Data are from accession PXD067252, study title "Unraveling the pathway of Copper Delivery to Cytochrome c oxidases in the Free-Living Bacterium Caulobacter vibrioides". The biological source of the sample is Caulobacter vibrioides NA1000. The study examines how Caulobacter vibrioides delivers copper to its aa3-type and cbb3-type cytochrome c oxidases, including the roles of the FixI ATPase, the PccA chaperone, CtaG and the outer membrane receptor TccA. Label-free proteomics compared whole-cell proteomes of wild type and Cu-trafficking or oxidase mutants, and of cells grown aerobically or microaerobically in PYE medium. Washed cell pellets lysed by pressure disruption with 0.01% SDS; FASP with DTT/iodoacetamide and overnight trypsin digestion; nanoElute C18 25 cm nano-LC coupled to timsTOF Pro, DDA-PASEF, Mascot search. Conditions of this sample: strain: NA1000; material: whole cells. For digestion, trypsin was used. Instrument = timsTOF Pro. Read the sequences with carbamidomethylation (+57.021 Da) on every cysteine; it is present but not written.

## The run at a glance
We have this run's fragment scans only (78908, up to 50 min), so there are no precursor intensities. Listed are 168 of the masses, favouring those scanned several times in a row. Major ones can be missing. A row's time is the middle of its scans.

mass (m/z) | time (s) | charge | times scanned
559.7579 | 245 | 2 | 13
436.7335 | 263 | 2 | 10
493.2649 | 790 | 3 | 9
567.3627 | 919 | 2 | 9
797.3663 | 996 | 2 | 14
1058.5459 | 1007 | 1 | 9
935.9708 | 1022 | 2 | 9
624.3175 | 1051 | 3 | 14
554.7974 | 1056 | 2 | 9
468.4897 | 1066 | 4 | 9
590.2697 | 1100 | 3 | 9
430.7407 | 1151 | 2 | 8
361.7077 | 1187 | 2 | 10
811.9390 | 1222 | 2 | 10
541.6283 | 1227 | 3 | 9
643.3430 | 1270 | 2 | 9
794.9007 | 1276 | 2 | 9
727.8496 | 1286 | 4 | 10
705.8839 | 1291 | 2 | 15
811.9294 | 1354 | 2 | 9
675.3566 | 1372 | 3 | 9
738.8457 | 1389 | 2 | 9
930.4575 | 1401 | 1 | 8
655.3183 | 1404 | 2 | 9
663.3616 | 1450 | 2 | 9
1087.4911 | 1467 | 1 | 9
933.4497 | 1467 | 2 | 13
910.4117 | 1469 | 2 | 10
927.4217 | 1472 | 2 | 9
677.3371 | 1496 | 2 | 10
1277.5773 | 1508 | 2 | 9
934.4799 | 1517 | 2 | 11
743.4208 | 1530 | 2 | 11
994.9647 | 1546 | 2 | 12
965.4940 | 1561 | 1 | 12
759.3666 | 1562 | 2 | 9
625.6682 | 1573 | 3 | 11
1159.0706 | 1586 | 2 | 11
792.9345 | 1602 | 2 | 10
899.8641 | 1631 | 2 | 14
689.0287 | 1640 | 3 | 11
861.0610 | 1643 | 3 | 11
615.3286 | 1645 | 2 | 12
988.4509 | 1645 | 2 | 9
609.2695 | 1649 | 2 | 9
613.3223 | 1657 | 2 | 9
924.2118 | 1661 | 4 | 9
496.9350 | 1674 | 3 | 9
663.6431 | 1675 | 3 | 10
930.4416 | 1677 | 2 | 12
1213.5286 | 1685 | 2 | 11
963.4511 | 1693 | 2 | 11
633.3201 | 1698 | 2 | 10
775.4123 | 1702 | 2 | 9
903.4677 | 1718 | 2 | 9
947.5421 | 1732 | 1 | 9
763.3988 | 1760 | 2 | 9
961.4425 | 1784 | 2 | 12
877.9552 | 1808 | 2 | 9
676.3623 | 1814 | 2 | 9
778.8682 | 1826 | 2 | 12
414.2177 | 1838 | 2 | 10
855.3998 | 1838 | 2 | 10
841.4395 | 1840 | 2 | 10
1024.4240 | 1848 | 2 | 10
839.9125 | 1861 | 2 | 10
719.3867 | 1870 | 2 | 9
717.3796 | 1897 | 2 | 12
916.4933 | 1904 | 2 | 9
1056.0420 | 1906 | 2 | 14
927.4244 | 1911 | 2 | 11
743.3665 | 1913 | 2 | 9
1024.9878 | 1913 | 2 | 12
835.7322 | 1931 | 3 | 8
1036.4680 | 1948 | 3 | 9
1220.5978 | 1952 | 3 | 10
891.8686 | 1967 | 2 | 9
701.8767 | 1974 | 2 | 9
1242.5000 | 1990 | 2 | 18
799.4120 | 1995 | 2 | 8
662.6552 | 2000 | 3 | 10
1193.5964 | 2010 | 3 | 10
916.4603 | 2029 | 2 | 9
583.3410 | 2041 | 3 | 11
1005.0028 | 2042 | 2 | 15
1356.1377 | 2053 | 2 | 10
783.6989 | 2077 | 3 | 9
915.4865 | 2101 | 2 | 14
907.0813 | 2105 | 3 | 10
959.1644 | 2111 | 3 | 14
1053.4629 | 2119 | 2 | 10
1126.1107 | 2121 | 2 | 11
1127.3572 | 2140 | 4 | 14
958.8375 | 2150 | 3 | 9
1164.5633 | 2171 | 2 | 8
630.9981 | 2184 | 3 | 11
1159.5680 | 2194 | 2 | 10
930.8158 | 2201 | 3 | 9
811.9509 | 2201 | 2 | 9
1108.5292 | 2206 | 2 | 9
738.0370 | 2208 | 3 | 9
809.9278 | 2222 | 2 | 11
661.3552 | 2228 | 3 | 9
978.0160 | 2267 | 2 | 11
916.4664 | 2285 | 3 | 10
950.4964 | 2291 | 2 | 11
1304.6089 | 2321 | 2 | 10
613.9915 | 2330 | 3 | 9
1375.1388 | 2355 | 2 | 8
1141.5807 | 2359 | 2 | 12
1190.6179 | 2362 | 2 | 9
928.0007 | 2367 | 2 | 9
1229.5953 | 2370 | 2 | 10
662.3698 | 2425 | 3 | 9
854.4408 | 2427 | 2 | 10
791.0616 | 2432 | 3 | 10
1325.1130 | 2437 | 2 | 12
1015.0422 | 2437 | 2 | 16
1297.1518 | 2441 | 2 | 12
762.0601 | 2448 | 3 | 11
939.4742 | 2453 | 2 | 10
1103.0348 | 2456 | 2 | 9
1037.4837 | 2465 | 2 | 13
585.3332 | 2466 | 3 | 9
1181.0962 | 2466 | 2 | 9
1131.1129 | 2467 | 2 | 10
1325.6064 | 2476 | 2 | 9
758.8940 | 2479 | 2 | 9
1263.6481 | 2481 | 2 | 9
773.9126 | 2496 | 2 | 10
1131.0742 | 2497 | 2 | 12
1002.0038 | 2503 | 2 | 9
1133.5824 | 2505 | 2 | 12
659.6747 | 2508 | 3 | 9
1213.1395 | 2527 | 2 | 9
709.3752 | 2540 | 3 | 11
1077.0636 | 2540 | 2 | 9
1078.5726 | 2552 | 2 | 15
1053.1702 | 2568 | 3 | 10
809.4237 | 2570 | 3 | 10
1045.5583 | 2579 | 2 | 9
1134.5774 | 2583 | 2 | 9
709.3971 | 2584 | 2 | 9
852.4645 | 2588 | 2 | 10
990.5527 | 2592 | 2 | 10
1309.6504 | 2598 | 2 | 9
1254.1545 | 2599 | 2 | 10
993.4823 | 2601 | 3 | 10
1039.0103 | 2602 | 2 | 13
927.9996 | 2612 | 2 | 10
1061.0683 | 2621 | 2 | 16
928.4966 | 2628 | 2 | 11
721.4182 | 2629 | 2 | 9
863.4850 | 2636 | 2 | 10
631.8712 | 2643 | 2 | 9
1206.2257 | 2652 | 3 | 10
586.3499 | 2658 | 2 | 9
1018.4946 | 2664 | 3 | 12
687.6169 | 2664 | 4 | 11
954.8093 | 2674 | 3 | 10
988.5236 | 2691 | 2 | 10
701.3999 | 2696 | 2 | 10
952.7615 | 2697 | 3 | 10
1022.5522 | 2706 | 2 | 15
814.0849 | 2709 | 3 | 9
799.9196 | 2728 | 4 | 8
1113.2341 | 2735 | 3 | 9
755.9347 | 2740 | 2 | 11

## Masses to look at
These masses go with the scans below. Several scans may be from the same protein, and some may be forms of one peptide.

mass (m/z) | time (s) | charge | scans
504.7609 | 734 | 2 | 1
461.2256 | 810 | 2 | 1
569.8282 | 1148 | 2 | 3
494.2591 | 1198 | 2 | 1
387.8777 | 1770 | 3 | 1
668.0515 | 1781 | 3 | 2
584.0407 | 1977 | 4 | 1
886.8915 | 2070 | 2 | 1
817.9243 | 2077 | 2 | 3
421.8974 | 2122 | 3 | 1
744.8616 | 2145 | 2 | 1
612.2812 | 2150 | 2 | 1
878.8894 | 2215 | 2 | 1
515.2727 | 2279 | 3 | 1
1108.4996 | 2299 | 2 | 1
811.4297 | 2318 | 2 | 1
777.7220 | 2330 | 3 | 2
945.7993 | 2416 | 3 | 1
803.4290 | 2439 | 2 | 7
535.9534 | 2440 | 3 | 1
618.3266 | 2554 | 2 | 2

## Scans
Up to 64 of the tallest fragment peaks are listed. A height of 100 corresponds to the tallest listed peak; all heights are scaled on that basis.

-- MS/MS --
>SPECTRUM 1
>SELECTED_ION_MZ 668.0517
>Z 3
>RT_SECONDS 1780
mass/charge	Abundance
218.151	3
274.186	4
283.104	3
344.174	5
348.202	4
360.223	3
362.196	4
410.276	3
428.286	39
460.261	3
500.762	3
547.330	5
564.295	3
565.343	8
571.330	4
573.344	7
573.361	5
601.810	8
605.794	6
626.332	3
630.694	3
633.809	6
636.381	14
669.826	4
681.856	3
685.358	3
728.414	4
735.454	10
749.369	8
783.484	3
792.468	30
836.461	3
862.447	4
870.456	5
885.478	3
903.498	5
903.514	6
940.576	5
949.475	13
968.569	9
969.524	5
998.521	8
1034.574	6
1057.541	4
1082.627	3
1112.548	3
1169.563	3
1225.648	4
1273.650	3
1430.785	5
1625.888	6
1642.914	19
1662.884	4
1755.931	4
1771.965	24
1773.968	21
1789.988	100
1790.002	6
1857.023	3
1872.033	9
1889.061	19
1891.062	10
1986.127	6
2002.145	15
Best match: IVFGRPIGQNQGVAHPLAK (prob. 0.99)
Explained peaks:
1789.988  y17
428.286  y4
792.468  y8
1642.914  y16
1889.061  y18
2002.145  precursor
636.381  y6
735.454  y7
1872.033  y18-NH3
968.569  b9
565.343  y5
601.810  y12-NH3++
573.344  b5
1034.574  y10
1625.888  y16-NH3
903.498  y9-NH3
940.576  a9
348.202  int(HPL)
836.461  b16++
783.484  b7
360.223  b3
410.276  y4-H2O
218.151  y2
1082.627  b10

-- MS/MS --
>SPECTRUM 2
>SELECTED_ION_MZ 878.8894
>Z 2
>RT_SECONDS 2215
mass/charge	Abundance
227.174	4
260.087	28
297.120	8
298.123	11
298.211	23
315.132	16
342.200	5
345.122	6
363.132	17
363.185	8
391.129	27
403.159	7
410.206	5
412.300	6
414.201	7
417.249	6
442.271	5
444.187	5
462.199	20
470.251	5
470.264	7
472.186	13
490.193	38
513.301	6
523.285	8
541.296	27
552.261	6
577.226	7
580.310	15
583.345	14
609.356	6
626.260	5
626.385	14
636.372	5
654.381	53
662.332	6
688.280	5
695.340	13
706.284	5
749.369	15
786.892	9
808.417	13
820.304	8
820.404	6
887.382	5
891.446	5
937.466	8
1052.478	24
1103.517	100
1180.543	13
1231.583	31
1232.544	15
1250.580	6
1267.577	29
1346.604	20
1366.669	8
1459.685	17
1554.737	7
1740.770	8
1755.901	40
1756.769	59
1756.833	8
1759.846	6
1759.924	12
Best match: SDGMVSQDELDYLER (prob. 0.99)
Explained peaks:
1756.769  precursor
490.193  b5
1267.577  y10
260.087  b3
391.129  b4
1052.478  y8
462.199  a5
363.132  a4
580.310  y4
808.417  y6
472.186  b5-H2O
695.340  y5
1180.543  y9
820.304  b8
937.466  y7
1366.669  y11
577.226  b6
1554.737  y13
417.249  y3
Likely interfering peptide: ALILDGAPDAASGELTDK (2+, m/z 878.95): b3 298.211, y3 363.185, b6 583.345, b7 654.381, y6 662.332, y7 749.369, y8 820.404, y11 1103.517, y13 1231.583, y14 1346.604, y15 1459.685

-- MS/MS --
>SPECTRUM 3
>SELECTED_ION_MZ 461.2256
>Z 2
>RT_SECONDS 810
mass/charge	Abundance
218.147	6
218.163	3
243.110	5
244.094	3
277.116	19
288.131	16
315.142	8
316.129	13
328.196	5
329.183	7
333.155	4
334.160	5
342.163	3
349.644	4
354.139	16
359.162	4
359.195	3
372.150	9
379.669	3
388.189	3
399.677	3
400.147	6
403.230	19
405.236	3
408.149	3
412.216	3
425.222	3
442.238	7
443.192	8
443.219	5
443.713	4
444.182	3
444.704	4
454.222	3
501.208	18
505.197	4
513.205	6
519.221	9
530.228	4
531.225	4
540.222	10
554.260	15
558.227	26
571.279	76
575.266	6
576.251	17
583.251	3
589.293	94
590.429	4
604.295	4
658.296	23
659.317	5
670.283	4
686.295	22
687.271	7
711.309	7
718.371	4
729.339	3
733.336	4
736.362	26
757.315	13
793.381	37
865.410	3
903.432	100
Best match: QGFEGGQAK (prob. 0.99)
Explained peaks:
589.293  y6
571.279  y6-H2O
793.381  y8
736.362  y7
558.227  b6-H2O
686.295  b7-H2O
403.230  y4
277.116  int(FE)
501.208  b5-H2O
316.129  b3-NH3
757.315  b8-H2O
519.221  b5
372.150  int(EGGQ)
315.142  b3-H2O
687.271  b7-NH3
329.183  y3-NH3
218.147  y2
443.219  y5-NH3
243.110  int(GGQ)
328.196  y3-H2O
333.155  b3
444.182  b4-H2O
244.094  int(EGG)
388.189  y8-H2O++

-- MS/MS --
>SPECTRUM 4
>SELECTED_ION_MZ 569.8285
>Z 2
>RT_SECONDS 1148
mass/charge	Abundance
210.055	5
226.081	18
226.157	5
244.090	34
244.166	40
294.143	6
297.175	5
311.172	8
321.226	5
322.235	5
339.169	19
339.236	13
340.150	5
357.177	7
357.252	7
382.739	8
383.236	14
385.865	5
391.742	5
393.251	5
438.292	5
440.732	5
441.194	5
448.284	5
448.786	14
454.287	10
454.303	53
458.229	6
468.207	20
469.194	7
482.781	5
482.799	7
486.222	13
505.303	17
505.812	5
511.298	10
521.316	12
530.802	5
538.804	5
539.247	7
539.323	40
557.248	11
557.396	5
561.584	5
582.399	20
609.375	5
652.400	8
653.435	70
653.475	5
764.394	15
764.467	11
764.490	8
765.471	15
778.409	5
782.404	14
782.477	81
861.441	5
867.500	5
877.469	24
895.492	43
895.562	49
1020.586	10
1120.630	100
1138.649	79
Best match: ENIEAKPIPK (prob. 0.99)
Explained peaks:
782.477  y7
1138.649  precursor
653.435  y6
454.303  y4
895.562  y8
895.492  b8
244.166  y2
244.090  b2
468.207  b4-H2O
582.399  y5
339.169  b3-H2O
226.081  b2-H2O
505.303  y9++
764.394  b7-H2O
782.404  b7
486.222  b4
764.467  y7-H2O
382.739  y7-H2O++
539.247  b5-H2O
469.194  b4-NH3
357.177  b3
357.252  y3
458.229  a4
448.284  y8++
340.150  b3-NH3
226.157  y2-H2O
391.742  y7++
867.500  a8

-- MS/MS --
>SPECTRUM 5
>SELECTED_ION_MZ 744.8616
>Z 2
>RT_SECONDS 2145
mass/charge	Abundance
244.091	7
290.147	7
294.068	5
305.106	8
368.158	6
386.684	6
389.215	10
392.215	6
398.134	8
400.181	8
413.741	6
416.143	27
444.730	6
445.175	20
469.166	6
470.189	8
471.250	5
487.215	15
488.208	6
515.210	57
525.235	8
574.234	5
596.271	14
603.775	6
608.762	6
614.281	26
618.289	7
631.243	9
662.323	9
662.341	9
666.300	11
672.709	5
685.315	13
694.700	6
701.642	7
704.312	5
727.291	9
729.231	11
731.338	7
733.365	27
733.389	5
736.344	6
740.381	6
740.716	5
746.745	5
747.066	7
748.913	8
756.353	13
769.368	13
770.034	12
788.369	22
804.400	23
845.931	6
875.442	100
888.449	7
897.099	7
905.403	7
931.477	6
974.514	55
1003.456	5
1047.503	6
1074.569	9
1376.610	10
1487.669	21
Best match: DAGGDVVAAACIVDR (prob. 0.99)
Explained peaks:
875.442  y8
515.210  b6
974.514  y9
416.143  b5
733.365  y6
614.281  b7
804.400  y7
487.215  a6
596.271  b7-H2O
685.315  b8
756.353  b9
389.215  y3
662.323  y5
398.134  b5-H2O
290.147  y2
244.091  b3
736.344  precursor-NH3++

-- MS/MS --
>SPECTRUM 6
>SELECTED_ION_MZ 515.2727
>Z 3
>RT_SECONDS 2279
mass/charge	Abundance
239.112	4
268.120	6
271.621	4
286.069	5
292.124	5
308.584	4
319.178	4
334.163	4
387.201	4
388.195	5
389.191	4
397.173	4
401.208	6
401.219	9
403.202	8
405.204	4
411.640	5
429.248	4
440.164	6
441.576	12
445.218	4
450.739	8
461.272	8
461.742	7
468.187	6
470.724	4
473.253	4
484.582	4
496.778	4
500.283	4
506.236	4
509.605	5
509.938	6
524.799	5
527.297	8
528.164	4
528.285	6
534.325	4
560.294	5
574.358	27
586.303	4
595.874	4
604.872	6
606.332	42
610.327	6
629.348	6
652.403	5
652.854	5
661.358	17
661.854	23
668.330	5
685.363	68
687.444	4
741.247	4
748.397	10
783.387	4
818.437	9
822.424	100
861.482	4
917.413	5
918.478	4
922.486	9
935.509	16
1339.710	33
Best match: GFQYLLHGLNPER (prob. 0.99)
Explained peaks:
822.424  y7
685.363  y6
606.332  y10++
1339.710  y11
661.854  y11-NH3++
661.358  y11-H2O++
935.509  y8
401.219  y3
403.202  y7-NH3++
527.297  int(YLLH)
610.327  y5-H2O
524.799  y9++
918.478  y8-NH3

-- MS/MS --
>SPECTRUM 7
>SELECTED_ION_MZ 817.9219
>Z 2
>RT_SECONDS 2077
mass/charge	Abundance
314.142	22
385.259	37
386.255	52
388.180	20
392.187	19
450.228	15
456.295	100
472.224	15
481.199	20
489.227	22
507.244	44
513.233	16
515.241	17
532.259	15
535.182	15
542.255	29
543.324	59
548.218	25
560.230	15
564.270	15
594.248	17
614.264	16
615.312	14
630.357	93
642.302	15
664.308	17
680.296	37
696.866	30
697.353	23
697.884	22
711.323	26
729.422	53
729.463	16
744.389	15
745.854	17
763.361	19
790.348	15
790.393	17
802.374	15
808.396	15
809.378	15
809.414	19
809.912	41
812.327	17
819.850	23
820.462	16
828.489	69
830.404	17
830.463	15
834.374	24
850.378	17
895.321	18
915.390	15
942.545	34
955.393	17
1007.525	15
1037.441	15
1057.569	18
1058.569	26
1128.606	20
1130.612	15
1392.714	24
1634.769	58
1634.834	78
Best match: EIYTADNVVSSAPIR (prob. 0.99)
Explained peaks:
456.295  y4
630.357  y6
1634.834  precursor
828.489  y8
543.324  y5
729.422  y7
507.244  b4
385.259  y3
942.545  y9
696.866  y13++
1392.714  y13
489.227  b4-H2O
388.180  b3-H2O
1128.606  y11
809.414  precursor-NH3++
1057.569  y10
744.389  y14-H2O++

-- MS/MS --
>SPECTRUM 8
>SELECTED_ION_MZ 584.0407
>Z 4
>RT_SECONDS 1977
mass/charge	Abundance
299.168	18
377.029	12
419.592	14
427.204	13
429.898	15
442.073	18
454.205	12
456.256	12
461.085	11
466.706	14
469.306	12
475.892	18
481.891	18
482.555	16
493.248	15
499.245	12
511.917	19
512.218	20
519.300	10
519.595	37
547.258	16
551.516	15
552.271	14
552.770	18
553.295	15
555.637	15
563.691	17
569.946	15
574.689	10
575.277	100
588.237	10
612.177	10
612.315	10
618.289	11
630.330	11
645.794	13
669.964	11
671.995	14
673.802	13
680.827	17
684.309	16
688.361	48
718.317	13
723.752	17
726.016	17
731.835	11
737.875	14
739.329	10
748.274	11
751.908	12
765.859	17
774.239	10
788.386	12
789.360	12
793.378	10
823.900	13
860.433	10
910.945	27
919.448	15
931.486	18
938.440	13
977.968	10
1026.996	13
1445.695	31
Best match: LPAVDPSRDHQADATALDDLGR (prob. 0.60)
Explained peaks:
575.277  y5
688.361  y6
910.945  y17-NH3++
931.486  y9
919.448  y17++
860.433  y8

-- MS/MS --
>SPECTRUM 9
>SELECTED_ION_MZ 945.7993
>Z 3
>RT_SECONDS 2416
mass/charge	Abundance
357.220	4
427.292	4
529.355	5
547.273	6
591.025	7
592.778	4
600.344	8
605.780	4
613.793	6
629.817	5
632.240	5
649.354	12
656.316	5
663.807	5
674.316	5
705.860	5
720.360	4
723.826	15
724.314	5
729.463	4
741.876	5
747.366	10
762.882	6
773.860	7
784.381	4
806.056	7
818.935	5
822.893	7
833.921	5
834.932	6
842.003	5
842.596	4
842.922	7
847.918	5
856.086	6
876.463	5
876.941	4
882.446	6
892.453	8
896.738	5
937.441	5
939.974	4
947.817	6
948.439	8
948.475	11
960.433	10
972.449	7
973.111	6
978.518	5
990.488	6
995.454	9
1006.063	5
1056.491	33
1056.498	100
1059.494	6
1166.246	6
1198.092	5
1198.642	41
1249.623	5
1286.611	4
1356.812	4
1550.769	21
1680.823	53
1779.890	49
Best match: ATHLGVDANDPYAILEVPPDADDATVR (prob. 0.60)
Explained peaks:
1056.498  y10
1680.823  b16
1779.890  b17
747.366  y7
1198.092  y23-H2O++
357.220  y3-H2O

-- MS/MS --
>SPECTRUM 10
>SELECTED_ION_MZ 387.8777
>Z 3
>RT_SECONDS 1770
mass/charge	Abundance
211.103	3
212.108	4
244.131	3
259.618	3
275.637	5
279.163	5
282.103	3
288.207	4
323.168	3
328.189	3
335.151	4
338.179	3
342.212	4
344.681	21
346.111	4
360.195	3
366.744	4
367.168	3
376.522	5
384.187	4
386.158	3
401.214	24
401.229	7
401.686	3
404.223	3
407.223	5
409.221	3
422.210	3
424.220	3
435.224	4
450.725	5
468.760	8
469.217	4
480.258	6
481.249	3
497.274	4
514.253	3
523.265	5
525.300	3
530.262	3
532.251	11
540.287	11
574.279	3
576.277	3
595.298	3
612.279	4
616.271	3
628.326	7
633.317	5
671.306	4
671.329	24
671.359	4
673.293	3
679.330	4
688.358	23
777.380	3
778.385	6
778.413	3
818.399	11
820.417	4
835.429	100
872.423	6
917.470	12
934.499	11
Best match: NLVFMRPER (prob. 0.99)
Explained peaks:
835.429  y6
671.329  y5-NH3
401.214  y3
688.358  y5
344.681  y5++
917.470  y7-NH3
934.499  y7
818.399  y6-NH3
540.287  y4-NH3
279.163  y4++
384.187  y3-NH3

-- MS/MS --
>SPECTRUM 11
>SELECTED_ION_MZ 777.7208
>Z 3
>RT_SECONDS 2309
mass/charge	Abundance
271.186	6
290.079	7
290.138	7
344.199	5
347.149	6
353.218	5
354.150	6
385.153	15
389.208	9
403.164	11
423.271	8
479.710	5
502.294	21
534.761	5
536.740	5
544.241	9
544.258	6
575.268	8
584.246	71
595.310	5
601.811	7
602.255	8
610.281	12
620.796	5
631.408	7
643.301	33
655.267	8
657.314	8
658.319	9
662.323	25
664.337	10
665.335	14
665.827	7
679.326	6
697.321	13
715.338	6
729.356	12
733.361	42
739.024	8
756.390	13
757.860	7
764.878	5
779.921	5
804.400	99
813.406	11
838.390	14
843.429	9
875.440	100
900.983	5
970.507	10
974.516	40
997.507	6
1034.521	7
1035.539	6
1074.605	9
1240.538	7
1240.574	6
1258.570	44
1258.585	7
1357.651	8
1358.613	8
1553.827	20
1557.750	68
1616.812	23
Relative to scan 5, this peptide measures about 842.43 Da heavier. Recurring here: scan 5's y3, y5, y6, y7, y8 and y9. Shifted by that mass: that scan's b5 to 1258.570 (b12 here), b6 to 1357.651 (b13 here).
Best match: ECIQAIKDAGGDVVAAACIVDR (prob. 0.99)
Explained peaks:
875.440  y8
804.400  y7
584.246  b5-H2O
1258.570  b12
733.361  y6
974.516  y9
643.301  y13-NH3++
662.323  y5
1616.812  y16
502.294  y4
385.153  b3-H2O
697.321  b6-H2O
403.164  b3
389.208  y3
843.429  b7
602.255  b5
1357.651  b13
290.079  b2
679.326  b13++
1240.574  b12-H2O
715.338  b6
534.761  b10-H2O++
900.983  y18++
620.796  b12-H2O++

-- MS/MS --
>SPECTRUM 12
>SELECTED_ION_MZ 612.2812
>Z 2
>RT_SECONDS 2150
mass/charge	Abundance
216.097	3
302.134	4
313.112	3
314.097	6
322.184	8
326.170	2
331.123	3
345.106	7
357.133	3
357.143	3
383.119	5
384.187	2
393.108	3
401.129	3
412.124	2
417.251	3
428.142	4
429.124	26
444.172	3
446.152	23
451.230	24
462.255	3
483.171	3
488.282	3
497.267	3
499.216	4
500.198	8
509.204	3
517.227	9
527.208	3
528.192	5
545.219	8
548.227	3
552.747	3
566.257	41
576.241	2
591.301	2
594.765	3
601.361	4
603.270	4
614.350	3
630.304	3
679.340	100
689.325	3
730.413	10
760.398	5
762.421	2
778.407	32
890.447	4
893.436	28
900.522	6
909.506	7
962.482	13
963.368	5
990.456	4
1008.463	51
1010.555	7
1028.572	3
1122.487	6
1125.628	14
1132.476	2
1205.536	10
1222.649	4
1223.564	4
Best match: TNDDVLDEFR (prob. 0.99)
Explained peaks:
679.340  y5
1008.463  y8
566.257  y4
778.407  y6
893.436  y7
429.124  b4-NH3
451.230  y3
446.152  b4
517.227  a5
545.219  b5
322.184  y2
345.106  int(NDD)
314.097  b3-NH3
760.398  y6-H2O
528.192  b5-NH3
428.142  b4-H2O
990.456  y8-H2O
603.270  precursor-H2O++
527.208  b5-H2O
331.123  b3
216.097  b2
313.112  b3-H2O
444.172  int(NDDV)
552.747  y9-H2O++

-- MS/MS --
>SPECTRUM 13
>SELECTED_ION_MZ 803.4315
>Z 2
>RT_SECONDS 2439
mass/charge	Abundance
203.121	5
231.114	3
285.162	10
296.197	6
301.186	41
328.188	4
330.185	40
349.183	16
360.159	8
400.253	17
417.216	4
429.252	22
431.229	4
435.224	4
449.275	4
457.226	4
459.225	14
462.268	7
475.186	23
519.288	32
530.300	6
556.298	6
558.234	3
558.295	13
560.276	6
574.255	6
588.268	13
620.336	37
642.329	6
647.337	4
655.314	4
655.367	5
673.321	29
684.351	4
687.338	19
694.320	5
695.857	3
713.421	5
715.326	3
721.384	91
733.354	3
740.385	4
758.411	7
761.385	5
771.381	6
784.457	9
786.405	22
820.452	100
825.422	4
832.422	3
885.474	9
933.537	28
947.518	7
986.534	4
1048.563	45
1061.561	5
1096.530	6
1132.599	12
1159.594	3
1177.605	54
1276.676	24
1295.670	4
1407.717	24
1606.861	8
Best match: VVMVEDIVTTGLSSR (prob. 0.99)
Explained peaks:
820.452  y8
721.384  y7
1177.605  y11
1048.563  y10
330.185  b3
620.336  y6
519.288  y5
673.321  b6
933.537  y9
1407.717  y13
1276.676  y12
475.186  int(MVED)
786.405  b7
429.252  b4
349.183  y3
459.225  int(VMVE)
558.295  b5
885.474  b8
360.159  int(MVE)
758.411  a7
462.268  y4
530.300  a5
203.121  int(VM-CO)
457.226  int(VEDI)
328.188  int(DIV)
655.314  b6-H2O
231.114  int(VM)
1159.594  y11-H2O

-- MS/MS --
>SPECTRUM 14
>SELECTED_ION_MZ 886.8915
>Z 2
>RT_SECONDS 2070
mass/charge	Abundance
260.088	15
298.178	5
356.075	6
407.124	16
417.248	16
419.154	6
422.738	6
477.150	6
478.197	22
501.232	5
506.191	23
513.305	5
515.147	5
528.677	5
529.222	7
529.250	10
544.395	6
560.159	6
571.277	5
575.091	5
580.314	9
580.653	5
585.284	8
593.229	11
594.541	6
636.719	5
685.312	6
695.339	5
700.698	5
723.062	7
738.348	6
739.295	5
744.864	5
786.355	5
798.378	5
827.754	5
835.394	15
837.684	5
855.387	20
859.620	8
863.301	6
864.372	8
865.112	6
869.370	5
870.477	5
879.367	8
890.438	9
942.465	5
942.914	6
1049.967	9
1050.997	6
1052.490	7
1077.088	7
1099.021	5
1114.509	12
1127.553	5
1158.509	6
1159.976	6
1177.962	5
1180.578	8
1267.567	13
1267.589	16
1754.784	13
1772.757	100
Against scan 2, the neutral mass is about 16.00 Da heavier. Recurring here: scan 2's b3, y3, y4, y5, y8 and y10. Moved by the same mass: scan 2's b4 to 407.124, b5 to 506.191, b6 to 593.229.
Best match: SDGM[+15.9949]VSQDELDYLER (prob. 0.99)
Explained peaks:
506.191  b5
478.197  a5
1267.589  y10
417.248  y3
407.124  b4
260.088  b3
593.229  b6
580.314  y4
1052.490  y8
695.339  y5

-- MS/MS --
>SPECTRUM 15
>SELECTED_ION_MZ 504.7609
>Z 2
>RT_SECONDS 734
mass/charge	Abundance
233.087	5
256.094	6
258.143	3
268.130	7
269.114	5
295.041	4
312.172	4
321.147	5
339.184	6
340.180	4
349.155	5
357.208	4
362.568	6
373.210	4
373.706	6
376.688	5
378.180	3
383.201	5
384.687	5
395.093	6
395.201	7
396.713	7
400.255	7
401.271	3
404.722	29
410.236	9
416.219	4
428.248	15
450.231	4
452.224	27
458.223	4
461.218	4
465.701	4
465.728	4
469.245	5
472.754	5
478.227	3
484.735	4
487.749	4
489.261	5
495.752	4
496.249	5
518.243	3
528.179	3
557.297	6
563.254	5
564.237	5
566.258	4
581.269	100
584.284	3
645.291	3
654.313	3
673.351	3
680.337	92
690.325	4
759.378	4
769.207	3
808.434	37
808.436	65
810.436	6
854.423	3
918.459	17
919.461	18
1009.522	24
Best match: AEKVEGGYR (prob. 0.99)
Explained peaks:
581.269  y5
680.337  y6
808.434  y7
404.722  y7++
452.224  y4
919.461  y8-H2O
428.248  b4
410.236  b4-H2O
395.201  y3
400.255  a4
557.297  b5
563.254  y5-H2O
469.245  y8++
496.249  precursor-NH3++
564.237  y5-NH3
495.752  precursor-H2O++
378.180  y3-NH3
654.313  b7-NH3
258.143  int(EK)

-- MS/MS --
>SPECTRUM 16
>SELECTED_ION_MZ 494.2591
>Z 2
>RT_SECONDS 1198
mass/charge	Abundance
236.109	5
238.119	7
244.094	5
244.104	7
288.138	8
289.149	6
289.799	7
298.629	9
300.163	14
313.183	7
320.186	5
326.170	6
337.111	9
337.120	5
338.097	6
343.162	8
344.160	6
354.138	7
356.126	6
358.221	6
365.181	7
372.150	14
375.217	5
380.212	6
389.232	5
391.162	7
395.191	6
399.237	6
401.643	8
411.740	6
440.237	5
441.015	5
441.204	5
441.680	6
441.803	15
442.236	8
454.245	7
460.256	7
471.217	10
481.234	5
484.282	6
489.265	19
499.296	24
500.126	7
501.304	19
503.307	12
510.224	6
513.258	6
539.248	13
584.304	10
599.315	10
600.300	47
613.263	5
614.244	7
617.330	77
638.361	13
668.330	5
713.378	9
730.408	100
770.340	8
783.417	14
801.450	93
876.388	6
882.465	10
Best match: DAALQNEVK (prob. 0.99)
Explained peaks:
730.408  y6
801.450  y7
617.330  y5
600.300  y5-NH3
489.265  y4
300.163  y5-H2O++
372.150  int(QNE)
471.217  int(QNEV)
599.315  y5-H2O
713.378  y6-NH3
343.162  int(NEV)
354.138  int(QNE-H2O)
244.094  int(NE)
481.234  b5-H2O
375.217  y3

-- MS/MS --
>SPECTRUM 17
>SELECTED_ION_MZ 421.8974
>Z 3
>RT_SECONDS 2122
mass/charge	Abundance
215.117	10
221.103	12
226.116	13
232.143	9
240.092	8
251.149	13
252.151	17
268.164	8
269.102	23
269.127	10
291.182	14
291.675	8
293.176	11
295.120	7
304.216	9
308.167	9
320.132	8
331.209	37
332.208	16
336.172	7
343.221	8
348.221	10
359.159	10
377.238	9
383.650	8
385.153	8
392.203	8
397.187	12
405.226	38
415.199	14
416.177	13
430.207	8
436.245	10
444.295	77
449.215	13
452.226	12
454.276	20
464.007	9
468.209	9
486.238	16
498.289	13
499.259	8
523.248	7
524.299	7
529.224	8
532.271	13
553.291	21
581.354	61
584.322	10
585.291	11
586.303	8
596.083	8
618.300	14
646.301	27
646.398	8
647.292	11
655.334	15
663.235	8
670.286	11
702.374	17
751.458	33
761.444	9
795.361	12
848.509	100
Best match: MHFPGLHLVGR (prob. 0.99)
Explained peaks:
848.509  y8
444.295  y4
581.354  y5
405.226  int(PGLH)
331.209  y3
751.458  y7
269.102  b2
291.182  y5++
498.289  y9++
416.177  b3
215.117  y2-NH3
232.143  y2
268.164  int(PGL)

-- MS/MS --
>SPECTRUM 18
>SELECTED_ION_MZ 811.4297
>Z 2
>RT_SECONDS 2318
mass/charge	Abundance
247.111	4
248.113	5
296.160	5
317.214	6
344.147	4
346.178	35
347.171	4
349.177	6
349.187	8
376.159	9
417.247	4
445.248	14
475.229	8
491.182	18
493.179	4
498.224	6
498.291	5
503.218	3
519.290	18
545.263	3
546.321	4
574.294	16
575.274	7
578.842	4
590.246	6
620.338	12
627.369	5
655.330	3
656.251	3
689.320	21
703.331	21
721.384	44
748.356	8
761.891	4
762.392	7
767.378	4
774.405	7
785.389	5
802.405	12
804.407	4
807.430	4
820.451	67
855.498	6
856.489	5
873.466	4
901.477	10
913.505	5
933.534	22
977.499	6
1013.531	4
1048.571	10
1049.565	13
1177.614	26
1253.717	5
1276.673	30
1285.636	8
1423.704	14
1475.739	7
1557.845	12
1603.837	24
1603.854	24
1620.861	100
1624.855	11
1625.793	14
Relative to scan 13, this peptide measures about 16.00 Da heavier. Recurring here: that scan's y5, y6, y7, y8, y9, y10, y11 and y12. Moved by the same mass: scan 13's b3 to 346.178, b4 to 445.248, b5 to 574.294, b6 to 689.320, b7 to 802.405.
Best match: VVM[+15.9949]VEDIVTTGLSSR (prob. 0.99)
Explained peaks:
820.451  y8
721.384  y7
346.178  b3
1276.673  y12
1177.614  y11
933.534  y9
689.320  b6
519.290  y5
491.182  int(M[+15.9949]VED)
574.294  b5
445.248  b4
1423.704  y13
1049.565  y10 isotope
802.405  b7
620.338  y6
901.477  b8
1048.571  y10
349.187  y3
774.405  a7
344.147  int(VED)
247.111  int(VM[+15.9949])
761.891  y14++

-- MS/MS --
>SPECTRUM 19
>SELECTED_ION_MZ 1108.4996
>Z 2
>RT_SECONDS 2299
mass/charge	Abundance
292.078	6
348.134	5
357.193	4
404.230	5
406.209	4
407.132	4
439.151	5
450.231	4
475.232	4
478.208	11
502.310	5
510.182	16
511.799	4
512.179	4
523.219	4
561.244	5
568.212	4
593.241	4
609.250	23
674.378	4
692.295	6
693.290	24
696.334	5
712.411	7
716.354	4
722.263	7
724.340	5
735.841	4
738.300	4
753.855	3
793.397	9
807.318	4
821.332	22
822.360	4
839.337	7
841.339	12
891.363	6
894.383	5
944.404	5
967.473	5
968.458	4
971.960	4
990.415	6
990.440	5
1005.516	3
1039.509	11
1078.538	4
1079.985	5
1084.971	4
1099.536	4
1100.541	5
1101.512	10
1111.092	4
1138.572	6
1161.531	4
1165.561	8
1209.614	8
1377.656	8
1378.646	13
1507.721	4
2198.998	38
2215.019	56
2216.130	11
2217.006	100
Best match: MCFAVTEPN[+0.9840]SGLDTSSLETR (prob. 0.85)
Explained peaks:
609.250  b5
821.332  b7-H2O
510.182  b4
793.397  y7
1377.656  y13
1165.561  y11
839.337  b7
292.078  b2
692.295  b6-H2O
439.151  b3
1078.538  y10
753.855  y14++

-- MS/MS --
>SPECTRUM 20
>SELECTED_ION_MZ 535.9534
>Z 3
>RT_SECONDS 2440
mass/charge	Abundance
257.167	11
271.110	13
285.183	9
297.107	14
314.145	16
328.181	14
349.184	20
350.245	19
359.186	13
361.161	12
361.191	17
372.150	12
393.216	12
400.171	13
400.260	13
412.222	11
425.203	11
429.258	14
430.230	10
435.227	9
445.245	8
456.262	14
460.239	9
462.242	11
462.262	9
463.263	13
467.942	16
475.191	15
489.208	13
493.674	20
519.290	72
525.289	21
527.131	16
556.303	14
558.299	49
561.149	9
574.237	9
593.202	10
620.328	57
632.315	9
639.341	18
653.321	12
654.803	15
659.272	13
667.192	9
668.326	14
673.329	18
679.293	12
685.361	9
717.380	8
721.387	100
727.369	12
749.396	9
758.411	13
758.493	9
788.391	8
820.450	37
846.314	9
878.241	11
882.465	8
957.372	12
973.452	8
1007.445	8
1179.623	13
The same neutral mass as scan 13, in a different charge state and at about the same time. Shared peaks include that scan's b5, b6, y3, y4, y5, y6, y7 and y8.
Best match: VVMVEDIVTTGLSSR (prob. 0.99)
Explained peaks:
721.387  y7
519.290  y5
620.328  y6
558.299  b5
820.450  y8
349.184  y3
673.329  b6
361.191  y7++
429.258  b4
462.262  y4
445.245  y4-NH3

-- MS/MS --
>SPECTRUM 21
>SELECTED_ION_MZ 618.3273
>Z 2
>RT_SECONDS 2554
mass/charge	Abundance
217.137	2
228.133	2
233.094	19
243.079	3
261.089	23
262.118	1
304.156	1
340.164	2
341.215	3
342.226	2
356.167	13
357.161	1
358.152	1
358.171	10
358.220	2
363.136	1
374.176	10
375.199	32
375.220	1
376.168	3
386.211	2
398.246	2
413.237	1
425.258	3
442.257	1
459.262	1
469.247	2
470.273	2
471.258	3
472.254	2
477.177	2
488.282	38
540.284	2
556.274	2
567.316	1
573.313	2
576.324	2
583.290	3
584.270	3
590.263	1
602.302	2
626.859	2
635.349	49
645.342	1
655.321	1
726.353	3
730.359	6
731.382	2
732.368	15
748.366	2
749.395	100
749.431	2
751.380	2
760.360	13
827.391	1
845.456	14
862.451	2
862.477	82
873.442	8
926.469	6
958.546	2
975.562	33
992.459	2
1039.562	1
Best match: EMILNFIAER (prob. 0.99)
Explained peaks:
749.395  y6
862.477  y7
635.349  y5
488.282  y4
975.562  y8
375.199  y3
261.089  b2
233.094  a2
732.368  y6-NH3
845.456  y7-NH3
356.167  b3-H2O
374.176  b3
358.171  y3-NH3
730.359  b6-H2O
341.215  int(ILN)
584.270  b5-NH3
583.290  b5-H2O
471.258  y4-NH3
243.079  b2-H2O
748.366  b6
958.546  y8-NH3
470.273  y4-H2O
731.382  y6-H2O
228.133  int(LN)
469.247  b4-H2O
304.156  y2
262.118  int(NF)

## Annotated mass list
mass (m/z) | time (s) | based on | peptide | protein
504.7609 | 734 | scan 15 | AEKVEGGYR | Acyl-CoA dehydrogenase (A0A0H3CC12)
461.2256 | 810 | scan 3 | QGFEGGQAK | 2-dehydro-3-deoxy-D-gluconate 5-dehydrogenase (A0A0H3C8A2)
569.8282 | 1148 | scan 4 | ENIEAKPIPK | Acyl-CoA dehydrogenase (A0A0H3CC12)
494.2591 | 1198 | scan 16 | DAALQNEVK | nhaA
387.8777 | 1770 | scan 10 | NLVFMRPER | pyrE
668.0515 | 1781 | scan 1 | IVFGRPIGQNQGVAHPLAK | Acyl-CoA dehydrogenase (A0A0H3CC12)
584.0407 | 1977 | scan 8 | LPAVDPSRDHQADATALDDLGR (uncertain) | nhaA, if the peptide is right
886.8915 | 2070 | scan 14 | SDGM[+15.9949]VSQDELDYLER | DnaJ-like protein djlA (A0A0H3C8I2)
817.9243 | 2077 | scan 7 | EIYTADNVVSSAPIR | Protoporphyrinogen oxidase (A0A0H3C6L7)
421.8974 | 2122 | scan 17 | MHFPGLHLVGR | Protoporphyrinogen oxidase (A0A0H3C6L7)
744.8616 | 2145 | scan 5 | DAGGDVVAAACIVDR | pyrE
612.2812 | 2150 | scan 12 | TNDDVLDEFR | pyrE
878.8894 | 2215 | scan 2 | SDGMVSQDELDYLER | DnaJ-like protein djlA (A0A0H3C8I2)
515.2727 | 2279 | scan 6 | GFQYLLHGLNPER | Acyl-CoA dehydrogenase (A0A0H3CC12)
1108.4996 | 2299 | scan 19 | MCFAVTEPN[+0.9840]SGLDTSSLETR | Acyl-CoA dehydrogenase (A0A0H3CC12)
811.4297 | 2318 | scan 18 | VVM[+15.9949]VEDIVTTGLSSR | pyrE
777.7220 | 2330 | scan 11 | ECIQAIKDAGGDVVAAACIVDR | pyrE
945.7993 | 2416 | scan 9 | ATHLGVDANDPYAILEVPPDADDATVR (uncertain) | DnaJ-like protein djlA (A0A0H3C8I2), if the peptide is right
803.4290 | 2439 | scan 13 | VVMVEDIVTTGLSSR | pyrE
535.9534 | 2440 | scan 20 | VVMVEDIVTTGLSSR | pyrE
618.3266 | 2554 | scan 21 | EMILNFIAER | Acyl-CoA dehydrogenase (A0A0H3CC12)

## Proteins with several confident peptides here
- Scans 1, 4, 6, 15, 19 and 21: 6 peptides of Acyl-CoA dehydrogenase (CCNA_02413, A0A0H3CC12). These scans cover residues 123-151, 195-204, 234-246, 272-290 and 370-379 of its 387 residues.
- Scans 5, 10, 11, 12, 13, 18 and 20: 5 peptides of Orotate phosphoribosyltransferase (pyrE, B8H621). These scans cover residues 2-11, 36-44 and 112-148 of its 194 residues.
- Scans 7 and 17: 2 peptides of Protoporphyrinogen oxidase (CCNA_01157, A0A0H3C6L7). These scans cover residues 266-280 and 424-434 of its 499 residues.